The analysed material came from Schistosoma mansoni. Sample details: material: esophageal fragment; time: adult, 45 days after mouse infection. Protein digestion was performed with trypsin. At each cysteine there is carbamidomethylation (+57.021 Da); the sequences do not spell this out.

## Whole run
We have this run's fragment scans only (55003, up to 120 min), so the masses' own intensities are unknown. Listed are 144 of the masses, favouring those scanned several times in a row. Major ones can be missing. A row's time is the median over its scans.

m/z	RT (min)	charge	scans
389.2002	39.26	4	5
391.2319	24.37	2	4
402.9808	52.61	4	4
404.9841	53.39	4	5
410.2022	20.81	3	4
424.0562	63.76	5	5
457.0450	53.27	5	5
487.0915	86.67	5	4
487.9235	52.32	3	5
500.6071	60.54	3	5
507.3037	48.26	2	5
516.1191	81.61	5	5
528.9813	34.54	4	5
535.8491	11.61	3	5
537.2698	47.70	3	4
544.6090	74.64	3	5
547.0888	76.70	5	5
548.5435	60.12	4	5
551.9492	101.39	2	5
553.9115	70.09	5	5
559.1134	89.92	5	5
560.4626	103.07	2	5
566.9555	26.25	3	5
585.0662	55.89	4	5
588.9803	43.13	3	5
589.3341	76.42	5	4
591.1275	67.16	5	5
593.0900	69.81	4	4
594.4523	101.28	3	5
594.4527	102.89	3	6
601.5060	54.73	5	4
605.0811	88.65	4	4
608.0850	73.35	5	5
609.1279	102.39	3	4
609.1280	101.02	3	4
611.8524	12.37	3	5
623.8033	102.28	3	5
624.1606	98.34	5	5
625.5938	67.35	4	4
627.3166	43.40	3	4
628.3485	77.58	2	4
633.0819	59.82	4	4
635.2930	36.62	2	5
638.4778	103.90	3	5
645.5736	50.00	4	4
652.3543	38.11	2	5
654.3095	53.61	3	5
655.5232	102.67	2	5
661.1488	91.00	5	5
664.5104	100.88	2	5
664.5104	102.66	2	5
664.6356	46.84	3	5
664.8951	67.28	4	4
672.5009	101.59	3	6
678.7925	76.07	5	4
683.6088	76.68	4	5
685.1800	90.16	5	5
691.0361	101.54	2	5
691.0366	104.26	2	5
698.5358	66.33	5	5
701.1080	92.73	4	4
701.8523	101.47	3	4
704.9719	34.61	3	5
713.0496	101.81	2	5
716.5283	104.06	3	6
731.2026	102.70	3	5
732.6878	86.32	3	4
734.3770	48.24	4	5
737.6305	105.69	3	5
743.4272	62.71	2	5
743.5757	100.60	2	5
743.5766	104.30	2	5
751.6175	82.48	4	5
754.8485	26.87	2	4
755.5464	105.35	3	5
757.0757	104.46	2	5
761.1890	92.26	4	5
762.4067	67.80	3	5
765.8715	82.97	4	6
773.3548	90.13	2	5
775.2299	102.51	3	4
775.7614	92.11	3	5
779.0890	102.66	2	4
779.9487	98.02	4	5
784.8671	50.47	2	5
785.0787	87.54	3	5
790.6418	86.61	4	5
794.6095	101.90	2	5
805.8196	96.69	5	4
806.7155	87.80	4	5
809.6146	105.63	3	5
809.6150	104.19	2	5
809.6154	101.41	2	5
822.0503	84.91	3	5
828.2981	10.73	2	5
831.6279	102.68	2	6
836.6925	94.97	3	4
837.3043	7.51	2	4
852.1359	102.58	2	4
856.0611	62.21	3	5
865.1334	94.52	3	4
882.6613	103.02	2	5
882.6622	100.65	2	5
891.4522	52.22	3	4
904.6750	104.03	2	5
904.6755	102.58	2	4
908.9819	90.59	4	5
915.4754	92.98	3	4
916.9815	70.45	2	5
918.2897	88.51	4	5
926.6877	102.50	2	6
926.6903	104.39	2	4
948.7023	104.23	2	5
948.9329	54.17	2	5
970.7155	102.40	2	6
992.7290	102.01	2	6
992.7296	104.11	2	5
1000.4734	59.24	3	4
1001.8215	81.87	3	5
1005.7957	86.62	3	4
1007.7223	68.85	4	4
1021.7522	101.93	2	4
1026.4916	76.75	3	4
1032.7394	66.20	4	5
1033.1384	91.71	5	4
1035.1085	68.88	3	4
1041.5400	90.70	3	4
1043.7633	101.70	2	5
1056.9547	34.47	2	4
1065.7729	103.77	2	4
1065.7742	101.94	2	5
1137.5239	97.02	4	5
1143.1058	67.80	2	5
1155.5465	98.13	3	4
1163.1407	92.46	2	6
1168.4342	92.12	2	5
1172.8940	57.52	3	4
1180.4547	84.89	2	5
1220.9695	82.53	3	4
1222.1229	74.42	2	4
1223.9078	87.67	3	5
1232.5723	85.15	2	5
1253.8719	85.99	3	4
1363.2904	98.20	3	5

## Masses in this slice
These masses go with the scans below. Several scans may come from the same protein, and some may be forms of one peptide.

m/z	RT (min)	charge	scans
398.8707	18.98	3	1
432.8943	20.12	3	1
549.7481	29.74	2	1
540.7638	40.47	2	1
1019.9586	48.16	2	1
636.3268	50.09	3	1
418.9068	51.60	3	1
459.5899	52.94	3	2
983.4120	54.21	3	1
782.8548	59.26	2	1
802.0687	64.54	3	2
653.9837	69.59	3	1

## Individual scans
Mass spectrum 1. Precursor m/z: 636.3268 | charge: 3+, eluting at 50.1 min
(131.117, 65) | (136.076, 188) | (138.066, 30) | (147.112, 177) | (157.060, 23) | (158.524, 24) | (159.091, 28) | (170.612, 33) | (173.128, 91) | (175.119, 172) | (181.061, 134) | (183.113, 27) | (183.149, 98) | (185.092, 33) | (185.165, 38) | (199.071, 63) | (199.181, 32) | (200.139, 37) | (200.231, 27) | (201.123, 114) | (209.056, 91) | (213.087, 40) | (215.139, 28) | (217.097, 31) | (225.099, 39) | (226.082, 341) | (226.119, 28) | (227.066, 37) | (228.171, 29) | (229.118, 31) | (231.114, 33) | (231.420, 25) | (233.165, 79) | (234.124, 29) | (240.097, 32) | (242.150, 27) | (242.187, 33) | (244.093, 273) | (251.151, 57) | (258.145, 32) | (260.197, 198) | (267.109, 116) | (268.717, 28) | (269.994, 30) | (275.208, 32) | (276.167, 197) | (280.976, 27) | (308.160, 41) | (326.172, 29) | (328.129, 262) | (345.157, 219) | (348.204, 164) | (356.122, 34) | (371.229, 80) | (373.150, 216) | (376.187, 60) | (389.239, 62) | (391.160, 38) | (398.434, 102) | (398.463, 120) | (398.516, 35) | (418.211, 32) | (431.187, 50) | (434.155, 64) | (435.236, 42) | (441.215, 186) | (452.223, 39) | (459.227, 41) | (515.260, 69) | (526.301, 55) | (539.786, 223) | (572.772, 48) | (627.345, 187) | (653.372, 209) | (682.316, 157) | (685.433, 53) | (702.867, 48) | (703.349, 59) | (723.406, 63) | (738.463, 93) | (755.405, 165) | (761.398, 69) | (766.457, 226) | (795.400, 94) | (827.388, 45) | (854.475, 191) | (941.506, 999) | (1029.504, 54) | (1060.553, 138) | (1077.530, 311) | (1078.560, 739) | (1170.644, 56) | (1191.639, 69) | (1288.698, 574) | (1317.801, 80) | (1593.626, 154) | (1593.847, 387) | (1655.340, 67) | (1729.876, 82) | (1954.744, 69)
Identified fragments: y1 at 147.112 | y2 at 260.197 | y3 at 389.239 | y4 at 526.301 | y5 at 627.345 | y6 at 755.405 | y7 at 854.475 | y8 at 941.506 | y9 at 1078.560 | y9(2+) at 539.786 | y10 at 1191.639 | y11 at 1288.698 | b2 at 244.093 | b3 at 391.160 | y2-H2O at 242.187 | y3-H2O at 371.229 | y9-H2O at 1060.553 | b2-H2O at 226.082 | b2-NH3 at 227.066 | b3-H2O at 373.150 | internal DP-CO at 185.092 | internal LD-CO at 201.123 | internal DP at 213.087 | internal HS at 225.099 | internal LD at 229.118 | internal LH at 251.151 | internal HE at 267.109 | internal LDP at 326.172 | internal PLH at 348.204 | internal FLD at 376.187 | internal PLHS at 435.236 | internal HSVQ at 452.223
Possible identities:
  ENFLDPLHSVQTHELK (confidence 99%)

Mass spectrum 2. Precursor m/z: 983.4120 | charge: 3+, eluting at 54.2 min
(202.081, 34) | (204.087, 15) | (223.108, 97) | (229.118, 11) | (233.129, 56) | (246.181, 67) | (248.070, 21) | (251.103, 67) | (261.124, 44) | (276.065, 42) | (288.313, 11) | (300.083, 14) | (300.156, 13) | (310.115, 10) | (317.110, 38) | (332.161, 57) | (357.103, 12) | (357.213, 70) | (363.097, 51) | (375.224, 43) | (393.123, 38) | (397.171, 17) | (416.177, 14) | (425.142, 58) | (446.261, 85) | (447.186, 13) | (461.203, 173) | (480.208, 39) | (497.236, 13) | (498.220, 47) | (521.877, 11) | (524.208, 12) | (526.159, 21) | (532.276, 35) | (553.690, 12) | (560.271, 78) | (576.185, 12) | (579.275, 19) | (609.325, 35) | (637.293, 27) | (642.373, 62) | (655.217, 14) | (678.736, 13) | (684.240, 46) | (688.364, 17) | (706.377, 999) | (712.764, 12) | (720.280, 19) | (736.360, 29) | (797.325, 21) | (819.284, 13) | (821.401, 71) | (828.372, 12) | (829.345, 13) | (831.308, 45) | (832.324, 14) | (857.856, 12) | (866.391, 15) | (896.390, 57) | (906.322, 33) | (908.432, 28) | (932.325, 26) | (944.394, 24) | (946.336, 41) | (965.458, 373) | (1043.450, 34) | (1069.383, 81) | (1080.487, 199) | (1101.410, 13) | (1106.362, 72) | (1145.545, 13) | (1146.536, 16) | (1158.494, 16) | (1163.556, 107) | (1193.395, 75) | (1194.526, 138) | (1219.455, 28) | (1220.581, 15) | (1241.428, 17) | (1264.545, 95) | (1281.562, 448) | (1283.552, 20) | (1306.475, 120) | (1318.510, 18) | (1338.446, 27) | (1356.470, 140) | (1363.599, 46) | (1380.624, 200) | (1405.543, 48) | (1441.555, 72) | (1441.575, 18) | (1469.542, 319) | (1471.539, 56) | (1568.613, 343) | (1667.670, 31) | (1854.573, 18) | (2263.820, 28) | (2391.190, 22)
Identified fragments: y2 at 246.181 | y3 at 375.224 | y4 at 446.261 | y5 at 609.325 | y6 at 706.377 | y7 at 821.401 | y8 at 908.432 | y9 at 965.458 | y10 at 1080.487 | y11 at 1194.526 | y12 at 1281.562 | y13 at 1380.624 | b2 at 251.103 | b4 at 526.159 | b7 at 932.325 | b8 at 1069.383 | b10 at 1241.428 | b11 at 1356.470 | b11(2+) at 678.736 | b12 at 1469.542 | b13 at 1568.613 | b14 at 1667.670 | y3-H2O at 357.213 | y6-H2O at 688.364 | y12-NH3 at 1264.545 | y13-NH3 at 1363.599 | b3-H2O at 393.123 | b5-H2O at 655.217 | b11-H2O at 1338.446 | a2 at 223.108 | a12 at 1441.555 | internal SN at 202.081 | internal DL at 229.118 | internal PY-CO at 233.129 | internal SC at 248.070 | internal PY at 261.124 | internal CD at 276.065 | internal AEV at 300.156 | internal HGD at 310.115 | internal SND at 317.110 | internal PYA at 332.161 | internal SCD at 363.097 | internal VSND at 416.177 | internal HGDD at 425.142 | internal DPYA at 447.186 | internal PYAE at 461.203 | internal PYAEV at 560.271
Possible identities:
  YSCDFCVHGDDLVVSNDGSDPYAEVK (confidence 90%)

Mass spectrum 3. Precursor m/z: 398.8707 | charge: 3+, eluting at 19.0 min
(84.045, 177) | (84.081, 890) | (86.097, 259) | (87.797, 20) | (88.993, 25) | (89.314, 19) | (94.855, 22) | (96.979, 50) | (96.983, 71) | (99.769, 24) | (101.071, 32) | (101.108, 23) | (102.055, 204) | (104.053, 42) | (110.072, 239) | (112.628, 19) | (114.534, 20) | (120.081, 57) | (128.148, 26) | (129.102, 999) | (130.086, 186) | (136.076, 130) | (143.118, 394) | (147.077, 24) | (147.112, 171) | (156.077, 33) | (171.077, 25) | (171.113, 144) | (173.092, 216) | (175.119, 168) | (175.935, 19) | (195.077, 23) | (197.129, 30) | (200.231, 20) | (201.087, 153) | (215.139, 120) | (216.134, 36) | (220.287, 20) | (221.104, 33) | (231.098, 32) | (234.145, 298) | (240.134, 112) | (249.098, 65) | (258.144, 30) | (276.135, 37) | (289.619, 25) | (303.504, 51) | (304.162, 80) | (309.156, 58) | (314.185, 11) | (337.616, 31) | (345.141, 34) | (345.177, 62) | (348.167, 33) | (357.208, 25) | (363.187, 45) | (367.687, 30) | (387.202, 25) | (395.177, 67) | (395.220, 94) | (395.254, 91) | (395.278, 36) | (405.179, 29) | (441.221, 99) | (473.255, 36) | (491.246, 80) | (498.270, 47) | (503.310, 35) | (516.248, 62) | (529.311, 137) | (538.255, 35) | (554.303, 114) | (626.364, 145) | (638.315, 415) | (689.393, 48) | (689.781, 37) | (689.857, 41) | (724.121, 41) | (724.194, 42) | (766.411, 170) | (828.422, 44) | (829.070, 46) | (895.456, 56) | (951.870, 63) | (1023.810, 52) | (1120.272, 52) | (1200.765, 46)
Identified fragments: y1 at 147.112 | y2 at 234.145 | y3 at 363.187 | y4 at 491.246 | y5 at 638.315 | y6 at 766.411 | y7 at 895.456 | b2 at 171.113 | y1-H2O at 129.102 | y1-NH3 at 130.086 | y2-H2O at 216.134 | y3-H2O at 345.177 | y3-H2O(2+) at 173.092 | a2 at 143.118 | internal QES at 345.141 | internal FQE at 405.179 | immonium E-H2O at 84.045 | immonium K-NH3 at 84.081 | immonium Q at 101.071 | immonium K at 101.108 | immonium E at 102.055 | immonium F at 120.081
Possible identities:
  VAEEKFQESK (confidence 99%)

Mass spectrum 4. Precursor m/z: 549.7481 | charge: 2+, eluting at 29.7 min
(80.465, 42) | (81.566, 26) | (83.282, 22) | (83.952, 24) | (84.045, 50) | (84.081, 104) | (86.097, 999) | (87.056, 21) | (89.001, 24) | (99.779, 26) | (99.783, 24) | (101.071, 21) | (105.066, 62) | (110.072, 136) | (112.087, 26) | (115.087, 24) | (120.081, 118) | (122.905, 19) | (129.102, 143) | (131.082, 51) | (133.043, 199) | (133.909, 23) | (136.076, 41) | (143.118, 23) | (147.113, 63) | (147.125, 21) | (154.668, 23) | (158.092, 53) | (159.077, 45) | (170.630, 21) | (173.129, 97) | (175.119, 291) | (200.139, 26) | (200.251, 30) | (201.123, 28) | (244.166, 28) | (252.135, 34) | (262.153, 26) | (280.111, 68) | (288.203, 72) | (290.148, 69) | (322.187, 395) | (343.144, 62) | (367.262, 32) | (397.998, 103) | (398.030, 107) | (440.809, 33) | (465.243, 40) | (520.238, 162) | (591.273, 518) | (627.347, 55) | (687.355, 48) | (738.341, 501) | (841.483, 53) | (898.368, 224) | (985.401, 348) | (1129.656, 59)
Identified fragments: y1 at 175.119 | y2 at 290.148 | y4 at 520.238 | y5 at 591.273 | y6 at 738.341 | y7 at 898.368 | y8 at 985.401 | b2 at 201.123 | y1-NH3 at 158.092 | b3-H2O at 343.144 | a2 at 173.129 | immonium E-H2O at 84.045 | immonium L/I at 86.097 | immonium R-NH3 at 112.087 | immonium F at 120.081 | immonium C(cam) at 133.043
Possible identities:
  ISCFATEDR (confidence 99%)

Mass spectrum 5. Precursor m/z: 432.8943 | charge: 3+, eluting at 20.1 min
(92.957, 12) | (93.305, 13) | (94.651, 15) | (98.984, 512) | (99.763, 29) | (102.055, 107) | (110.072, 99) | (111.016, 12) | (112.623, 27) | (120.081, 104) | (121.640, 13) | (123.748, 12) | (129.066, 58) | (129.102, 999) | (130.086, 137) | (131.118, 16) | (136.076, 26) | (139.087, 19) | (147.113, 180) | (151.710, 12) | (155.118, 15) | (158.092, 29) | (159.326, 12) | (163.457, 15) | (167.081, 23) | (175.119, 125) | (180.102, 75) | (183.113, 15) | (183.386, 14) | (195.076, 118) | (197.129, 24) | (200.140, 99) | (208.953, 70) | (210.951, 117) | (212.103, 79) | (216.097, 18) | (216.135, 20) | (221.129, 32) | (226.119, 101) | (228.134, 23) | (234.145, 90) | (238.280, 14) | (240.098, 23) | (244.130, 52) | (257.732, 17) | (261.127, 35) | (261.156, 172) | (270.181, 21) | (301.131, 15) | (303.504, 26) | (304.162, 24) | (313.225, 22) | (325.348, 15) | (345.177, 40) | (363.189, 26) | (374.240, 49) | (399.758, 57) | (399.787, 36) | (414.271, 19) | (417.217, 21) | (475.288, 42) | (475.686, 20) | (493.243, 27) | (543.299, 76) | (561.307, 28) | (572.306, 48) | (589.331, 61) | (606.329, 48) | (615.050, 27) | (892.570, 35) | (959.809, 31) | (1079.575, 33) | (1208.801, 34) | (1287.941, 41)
Identified fragments: y1 at 147.113 | y2 at 261.156 | y3 at 374.240 | y4 at 475.288 | y5 at 589.331 | b2 at 200.140 | b3 at 313.225 | b5 at 561.307 | y1-H2O at 129.102 | y1-NH3 at 130.086 | y2-NH3 at 244.130 | y5-NH3 at 572.306 | b2-NH3 at 183.113 | b5-H2O at 543.299
Possible identities:
  AKLM(+15.99)TM(+15.99)NTLNK (confidence 99%)

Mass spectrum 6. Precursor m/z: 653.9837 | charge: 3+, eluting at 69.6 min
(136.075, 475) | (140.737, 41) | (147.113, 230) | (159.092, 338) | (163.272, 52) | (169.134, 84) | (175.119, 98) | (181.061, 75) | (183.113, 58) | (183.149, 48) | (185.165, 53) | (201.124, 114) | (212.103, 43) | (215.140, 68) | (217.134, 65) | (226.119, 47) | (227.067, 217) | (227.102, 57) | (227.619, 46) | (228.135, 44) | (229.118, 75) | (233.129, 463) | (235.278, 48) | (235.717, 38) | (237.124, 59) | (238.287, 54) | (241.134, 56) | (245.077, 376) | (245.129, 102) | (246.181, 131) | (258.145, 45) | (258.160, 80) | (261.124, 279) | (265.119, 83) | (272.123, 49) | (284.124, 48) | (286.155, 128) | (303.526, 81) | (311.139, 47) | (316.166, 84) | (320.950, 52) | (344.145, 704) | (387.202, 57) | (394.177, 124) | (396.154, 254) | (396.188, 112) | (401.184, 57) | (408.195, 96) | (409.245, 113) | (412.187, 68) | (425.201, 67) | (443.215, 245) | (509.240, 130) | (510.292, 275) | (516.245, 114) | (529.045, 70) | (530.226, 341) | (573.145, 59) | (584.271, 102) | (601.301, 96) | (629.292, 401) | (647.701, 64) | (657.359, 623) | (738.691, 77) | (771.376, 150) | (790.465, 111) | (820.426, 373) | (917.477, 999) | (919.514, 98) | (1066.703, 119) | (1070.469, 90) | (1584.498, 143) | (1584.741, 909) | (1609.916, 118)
Identified fragments: y1 at 147.113 | y2 at 246.181 | y3 at 409.245 | y4 at 510.292 | y5 at 657.359 | y6 at 820.426 | y7 at 917.477 | b2 at 286.155 | b3 at 401.184 | b4 at 530.226 | b5 at 629.292 | y13-H2O(2+) at 771.376 | a2 at 258.160 | a5 at 601.301 | internal DAP at 284.124 | internal VDE at 344.145 | internal YFT-H2O at 394.177 | internal PYF at 408.195 | internal YFT at 412.187 | internal VDEV at 443.215 | internal PYFT at 509.240 | immonium Y at 136.075 | immonium W at 159.092
Possible identities:
  WVDEVVEDAPYFTYVK (confidence 99%)

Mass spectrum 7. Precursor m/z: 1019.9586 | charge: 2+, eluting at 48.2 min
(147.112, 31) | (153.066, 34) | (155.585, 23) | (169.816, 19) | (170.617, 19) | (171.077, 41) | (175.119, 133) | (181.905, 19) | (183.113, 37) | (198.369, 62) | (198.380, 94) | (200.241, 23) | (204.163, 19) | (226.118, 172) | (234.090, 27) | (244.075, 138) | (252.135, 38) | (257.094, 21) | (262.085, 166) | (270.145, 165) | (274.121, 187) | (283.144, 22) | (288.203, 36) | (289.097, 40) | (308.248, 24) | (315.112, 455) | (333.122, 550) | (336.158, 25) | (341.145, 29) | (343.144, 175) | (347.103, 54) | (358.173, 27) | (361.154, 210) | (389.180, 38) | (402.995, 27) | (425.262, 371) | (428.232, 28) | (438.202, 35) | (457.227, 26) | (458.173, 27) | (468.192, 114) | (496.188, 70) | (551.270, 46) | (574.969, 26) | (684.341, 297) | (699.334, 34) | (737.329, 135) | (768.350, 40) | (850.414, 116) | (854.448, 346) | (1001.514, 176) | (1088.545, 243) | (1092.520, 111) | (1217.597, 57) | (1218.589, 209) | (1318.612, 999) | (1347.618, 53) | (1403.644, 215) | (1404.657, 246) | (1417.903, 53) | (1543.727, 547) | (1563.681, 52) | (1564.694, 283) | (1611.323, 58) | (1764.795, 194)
Identified fragments: y1 at 147.112 | y4 at 551.270 | y6 at 737.329 | y7 at 850.414 | y9 at 1092.520 | y11 at 1318.612 | y13 at 1543.727 | b2 at 262.085 | b3 at 333.122 | b4 at 496.188 | b2-H2O at 244.075 | b3-H2O at 315.112 | a2 at 234.090 | a4 at 468.192 | internal PQ at 226.118 | internal PEN at 341.145 | internal GEC at 347.103 | internal YPQ at 389.180
Possible identities:
  CTAYPQPENQLGECMIK (confidence 99%)

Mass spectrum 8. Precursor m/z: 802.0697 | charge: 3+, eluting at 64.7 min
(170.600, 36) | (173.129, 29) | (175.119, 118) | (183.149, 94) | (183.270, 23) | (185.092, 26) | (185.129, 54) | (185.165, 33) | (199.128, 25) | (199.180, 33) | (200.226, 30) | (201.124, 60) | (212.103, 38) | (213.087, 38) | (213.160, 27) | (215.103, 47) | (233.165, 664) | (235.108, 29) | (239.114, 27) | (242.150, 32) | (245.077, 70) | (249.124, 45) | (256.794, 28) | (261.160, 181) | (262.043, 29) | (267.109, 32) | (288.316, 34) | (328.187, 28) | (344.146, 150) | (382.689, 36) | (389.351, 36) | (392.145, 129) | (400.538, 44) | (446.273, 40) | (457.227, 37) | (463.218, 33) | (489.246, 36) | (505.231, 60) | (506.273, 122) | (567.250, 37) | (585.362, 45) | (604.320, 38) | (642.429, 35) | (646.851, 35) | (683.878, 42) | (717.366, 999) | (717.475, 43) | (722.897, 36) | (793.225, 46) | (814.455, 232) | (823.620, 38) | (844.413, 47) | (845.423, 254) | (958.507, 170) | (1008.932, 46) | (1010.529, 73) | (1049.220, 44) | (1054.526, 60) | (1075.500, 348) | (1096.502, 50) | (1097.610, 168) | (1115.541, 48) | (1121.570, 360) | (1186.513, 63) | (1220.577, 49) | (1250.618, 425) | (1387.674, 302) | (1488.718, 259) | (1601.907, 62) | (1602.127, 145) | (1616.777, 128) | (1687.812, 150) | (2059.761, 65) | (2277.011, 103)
Identified fragments: y1 at 175.119 | y4 at 506.273 | y6 at 717.366 | y7 at 845.423 | y8 at 958.507 | y9 at 1121.570 | y10 at 1250.618 | y11 at 1387.674 | y12 at 1488.718 | y13 at 1616.777 | b2 at 261.160 | b4 at 505.231 | b14 at 1687.812 | b14(2+) at 844.413 | b19(2+) at 1115.541 | y4-NH3 at 489.246 | a2 at 233.165 | internal IA at 185.129 | internal VI-CO at 185.165 | internal PN at 212.103 | internal VI at 213.160 | internal DV at 215.103 | internal AY at 235.108 | internal TH at 239.114 | internal LQ at 242.150 | internal ED at 245.077 | internal HE at 267.109 | internal DVI at 328.187 | internal EDV at 344.146 | internal FED at 392.145 | internal EDVI at 457.227
Possible identities:
  LFEDVIAQTHEYLQPNPAYR (confidence 99%)

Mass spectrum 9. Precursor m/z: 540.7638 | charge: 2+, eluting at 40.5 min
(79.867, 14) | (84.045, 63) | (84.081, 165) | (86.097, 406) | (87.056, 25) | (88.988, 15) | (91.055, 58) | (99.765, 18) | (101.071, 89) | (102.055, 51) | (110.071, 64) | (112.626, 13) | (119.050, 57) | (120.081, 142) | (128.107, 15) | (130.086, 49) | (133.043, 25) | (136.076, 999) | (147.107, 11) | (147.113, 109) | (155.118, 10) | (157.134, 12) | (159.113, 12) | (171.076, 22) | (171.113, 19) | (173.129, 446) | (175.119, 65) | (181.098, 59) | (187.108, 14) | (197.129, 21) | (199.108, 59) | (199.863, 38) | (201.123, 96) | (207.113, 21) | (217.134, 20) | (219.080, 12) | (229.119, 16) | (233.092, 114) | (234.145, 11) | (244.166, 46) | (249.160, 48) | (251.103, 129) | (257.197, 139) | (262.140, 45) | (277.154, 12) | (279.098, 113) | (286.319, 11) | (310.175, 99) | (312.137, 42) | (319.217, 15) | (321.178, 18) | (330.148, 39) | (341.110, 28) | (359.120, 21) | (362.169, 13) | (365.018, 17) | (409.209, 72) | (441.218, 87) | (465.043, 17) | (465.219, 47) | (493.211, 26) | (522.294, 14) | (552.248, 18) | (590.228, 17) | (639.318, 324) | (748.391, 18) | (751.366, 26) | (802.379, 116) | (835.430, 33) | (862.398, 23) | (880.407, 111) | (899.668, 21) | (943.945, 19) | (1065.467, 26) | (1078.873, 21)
Identified fragments: y1 at 147.113 | y2 at 262.140 | y3 at 409.209 | y4 at 522.294 | y6 at 751.366 | y7 at 880.407 | b2 at 201.123 | y1-NH3 at 130.086 | y7-H2O at 862.398 | a2 at 173.129 | internal END-H2O at 341.110 | internal END at 359.120 | immonium E-H2O at 84.045 | immonium K-NH3 at 84.081 | immonium L/I at 86.097 | immonium N at 87.056 | immonium E at 102.055 | immonium F at 120.081
Possible identities:
  TVENDLFDK (confidence 99%)

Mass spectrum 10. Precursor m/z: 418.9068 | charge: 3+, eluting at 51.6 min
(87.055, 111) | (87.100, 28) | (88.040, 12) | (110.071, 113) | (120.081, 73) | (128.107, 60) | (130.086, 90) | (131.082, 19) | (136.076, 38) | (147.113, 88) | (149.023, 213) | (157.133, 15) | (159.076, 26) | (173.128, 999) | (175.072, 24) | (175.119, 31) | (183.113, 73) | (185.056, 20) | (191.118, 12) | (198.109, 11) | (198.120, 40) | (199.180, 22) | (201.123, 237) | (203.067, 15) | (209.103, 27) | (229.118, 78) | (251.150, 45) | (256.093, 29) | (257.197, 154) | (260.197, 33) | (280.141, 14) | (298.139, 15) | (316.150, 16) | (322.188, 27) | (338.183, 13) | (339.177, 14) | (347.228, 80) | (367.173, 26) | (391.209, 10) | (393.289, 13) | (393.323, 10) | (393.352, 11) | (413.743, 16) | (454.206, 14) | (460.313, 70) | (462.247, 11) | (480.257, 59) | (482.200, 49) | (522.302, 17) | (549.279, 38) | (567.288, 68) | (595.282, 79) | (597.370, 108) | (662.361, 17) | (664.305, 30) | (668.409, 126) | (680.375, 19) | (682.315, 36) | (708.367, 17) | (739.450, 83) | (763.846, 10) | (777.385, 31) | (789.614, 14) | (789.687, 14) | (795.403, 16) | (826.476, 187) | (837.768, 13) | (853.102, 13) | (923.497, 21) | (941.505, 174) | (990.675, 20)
Identified fragments: y1 at 147.113 | y2 at 260.197 | y3 at 347.228 | y4 at 460.313 | y5 at 597.370 | y6 at 668.409 | y7 at 739.450 | y8 at 826.476 | y8(2+) at 413.743 | y9 at 941.505 | b2 at 201.123 | b8 at 795.403 | y1-NH3 at 130.086 | y9-H2O at 923.497 | y9-H2O(2+) at 462.247 | b2-H2O at 183.113 | b8-H2O at 777.385 | a2 at 173.128 | internal SA-CO at 131.082 | internal SA at 159.076 | internal DS-CO at 175.072 | internal DS-H2O at 185.056 | internal DS at 203.067 | internal AH at 209.103 | internal LD at 229.118 | internal HL at 251.150 | internal AAH at 280.141 | internal LDS-H2O at 298.139 | internal LDS at 316.150 | internal AHL at 322.188 | internal HLS at 338.183 | internal SAAH at 367.173 | immonium D at 88.040 | immonium H at 110.071
Possible identities:
  SLLDSAAHLSLK (confidence 75%)

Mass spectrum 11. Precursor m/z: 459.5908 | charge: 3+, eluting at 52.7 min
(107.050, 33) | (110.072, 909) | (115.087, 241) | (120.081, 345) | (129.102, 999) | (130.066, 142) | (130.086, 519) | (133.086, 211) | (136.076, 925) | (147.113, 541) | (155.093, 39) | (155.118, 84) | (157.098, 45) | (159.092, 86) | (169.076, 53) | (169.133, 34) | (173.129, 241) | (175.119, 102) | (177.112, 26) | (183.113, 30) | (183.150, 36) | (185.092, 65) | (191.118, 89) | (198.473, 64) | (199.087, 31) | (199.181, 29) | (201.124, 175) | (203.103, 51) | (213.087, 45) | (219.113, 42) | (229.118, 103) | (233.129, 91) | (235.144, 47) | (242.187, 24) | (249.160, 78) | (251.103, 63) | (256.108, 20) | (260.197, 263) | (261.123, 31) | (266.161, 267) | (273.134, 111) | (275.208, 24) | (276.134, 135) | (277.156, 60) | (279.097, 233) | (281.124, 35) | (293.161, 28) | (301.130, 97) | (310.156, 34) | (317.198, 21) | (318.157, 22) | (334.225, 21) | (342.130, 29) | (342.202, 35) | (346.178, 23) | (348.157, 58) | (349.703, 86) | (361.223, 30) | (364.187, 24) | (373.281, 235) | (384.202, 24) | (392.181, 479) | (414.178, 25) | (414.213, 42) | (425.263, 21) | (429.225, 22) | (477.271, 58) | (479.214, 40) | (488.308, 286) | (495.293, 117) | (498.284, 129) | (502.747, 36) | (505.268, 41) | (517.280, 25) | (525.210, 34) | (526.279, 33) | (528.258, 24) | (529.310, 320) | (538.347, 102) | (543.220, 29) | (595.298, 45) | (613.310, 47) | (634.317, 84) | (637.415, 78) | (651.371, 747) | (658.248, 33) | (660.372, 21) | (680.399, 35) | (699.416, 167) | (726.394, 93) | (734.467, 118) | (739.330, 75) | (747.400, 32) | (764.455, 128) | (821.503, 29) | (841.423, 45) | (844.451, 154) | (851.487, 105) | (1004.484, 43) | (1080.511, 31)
Identified fragments: y1 at 147.113 | y2 at 260.197 | y3 at 373.281 | y4 at 488.308 | y5 at 651.371 | y6 at 764.455 | y7 at 851.487 | b2 at 266.161 | b4 at 526.279 | b5 at 613.310 | b6 at 726.394 | b8 at 1004.484 | b8(2+) at 502.747 | y1-H2O at 129.102 | y1-NH3 at 130.086 | y2-H2O at 242.187 | b5-H2O at 595.298 | a4 at 498.284 | internal SL-CO at 173.129 | internal SL-H2O at 183.113 | internal SL at 201.124 | internal DL at 229.118 | internal PY-CO at 233.129 | internal LY-CO at 249.160 | internal YS at 251.103 | internal PY at 261.123 | internal LY at 277.156 | internal YD at 279.097 | internal DLL at 342.202 | internal YSL-H2O at 346.178 | internal PYS at 348.157 | internal YSL at 364.187 | internal LYD at 392.181 | internal SLYD at 479.214 | internal LYDL at 505.268 | internal PYSLYD at 739.330 | immonium H at 110.072 | immonium Y at 136.076
Possible identities:
  HKPYSLYDLLK (confidence 99%)

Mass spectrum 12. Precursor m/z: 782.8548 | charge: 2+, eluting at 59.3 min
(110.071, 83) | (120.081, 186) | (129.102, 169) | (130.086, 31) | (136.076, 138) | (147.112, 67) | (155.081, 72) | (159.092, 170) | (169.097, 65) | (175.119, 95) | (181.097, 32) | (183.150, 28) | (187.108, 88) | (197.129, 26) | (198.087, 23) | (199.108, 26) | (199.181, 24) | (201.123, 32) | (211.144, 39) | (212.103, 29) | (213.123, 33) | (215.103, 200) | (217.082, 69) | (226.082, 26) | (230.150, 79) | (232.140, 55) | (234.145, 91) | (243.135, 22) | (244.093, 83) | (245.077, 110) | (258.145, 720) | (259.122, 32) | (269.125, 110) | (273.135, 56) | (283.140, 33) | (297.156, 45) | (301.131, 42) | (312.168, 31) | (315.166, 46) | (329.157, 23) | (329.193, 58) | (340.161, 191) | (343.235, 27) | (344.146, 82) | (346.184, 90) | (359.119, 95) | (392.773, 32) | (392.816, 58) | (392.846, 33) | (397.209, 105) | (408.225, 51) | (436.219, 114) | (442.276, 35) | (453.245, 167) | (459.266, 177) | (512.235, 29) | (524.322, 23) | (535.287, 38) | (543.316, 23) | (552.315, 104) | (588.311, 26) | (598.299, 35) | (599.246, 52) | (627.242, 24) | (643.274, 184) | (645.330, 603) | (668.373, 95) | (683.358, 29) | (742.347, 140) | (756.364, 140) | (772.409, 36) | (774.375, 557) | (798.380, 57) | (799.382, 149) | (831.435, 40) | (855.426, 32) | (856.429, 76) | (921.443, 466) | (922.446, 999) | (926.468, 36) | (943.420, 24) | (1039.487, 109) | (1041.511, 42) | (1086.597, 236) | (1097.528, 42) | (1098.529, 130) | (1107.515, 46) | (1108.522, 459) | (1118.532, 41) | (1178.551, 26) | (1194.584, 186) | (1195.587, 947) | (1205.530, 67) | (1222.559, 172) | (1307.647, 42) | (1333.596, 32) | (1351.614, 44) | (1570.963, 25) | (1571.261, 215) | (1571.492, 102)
Identified fragments: y1 at 175.119 | y2 at 232.140 | y3 at 346.184 | y4 at 459.266 | y5 at 588.311 | y6 at 645.330 | y7 at 774.375 | y8 at 921.443 | y9 at 1107.515 | b2 at 215.103 | b3 at 344.146 | y3-NH3 at 329.157 | y7-H2O at 756.364 | b5-NH3 at 627.242 | a2 at 187.108 | internal DEN at 359.119 | immonium F at 120.081 | immonium W at 159.092
Possible identities:
  VDENWFEGELNGR (confidence 99%)

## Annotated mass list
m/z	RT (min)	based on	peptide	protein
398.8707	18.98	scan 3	VAEEKFQESK	Sh3-containing grb2-like protein 3 (Endophilin III) (A0A5K4ECE5)
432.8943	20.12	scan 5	AKLM(+15.99)TM(+15.99)NTLNK	Sh3-containing grb2-like protein 3 (Endophilin III) (A0A5K4ECE5)
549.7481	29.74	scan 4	ISCFATEDR	RING-type domain-containing protein (A0A5K4FFL7)
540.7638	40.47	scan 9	TVENDLFDK	RING-type domain-containing protein (A0A5K4FFL7)
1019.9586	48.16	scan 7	CTAYPQPENQLGECMIK	Sh3-containing grb2-like protein 3 (Endophilin III) (A0A5K4ECE5)
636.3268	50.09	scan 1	ENFLDPLHSVQTHELK	Sh3-containing grb2-like protein 3 (Endophilin III) (A0A5K4ECE5)
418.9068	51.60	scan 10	SLLDSAAHLSLK (uncertain)	-
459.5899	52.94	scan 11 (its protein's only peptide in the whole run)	HKPYSLYDLLK	Uncharacterized protein (G4V9X3) (rests on one peptide)
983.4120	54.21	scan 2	YSCDFCVHGDDLVVSNDGSDPYAEVK	ethanolamine-phosphate cytidylyltransferase (A0A3Q0KQW9)
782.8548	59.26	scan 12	VDENWFEGELNGR	Sh3-containing grb2-like protein 3 (Endophilin III) (A0A5K4ECE5)
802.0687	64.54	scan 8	LFEDVIAQTHEYLQPNPAYR	Sh3-containing grb2-like protein 3 (Endophilin III) (A0A5K4ECE5)
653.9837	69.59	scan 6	WVDEVVEDAPYFTYVK	ethanolamine-phosphate cytidylyltransferase (A0A3Q0KQW9)

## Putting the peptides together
- Scans 1, 3, 5, 7, 8 and 12: 6 peptides of Sh3-containing grb2-like protein 3 (Endophilin III) (A0A5K4ECE5). These scans cover residues 65-95, 102-118, 156-171, 210-219 and 346-358 of its 375 residues.
- Scans 2 and 6: 2 peptides of ethanolamine-phosphate cytidylyltransferase (A0A3Q0KQW9). These scans cover residues 74-89 and 94-119 of its 412 residues.
- Scans 4 and 9: 2 peptides of RING-type domain-containing protein (A0A5K4FFL7). These scans cover residues 234-242 and 726-734 of its 881 residues.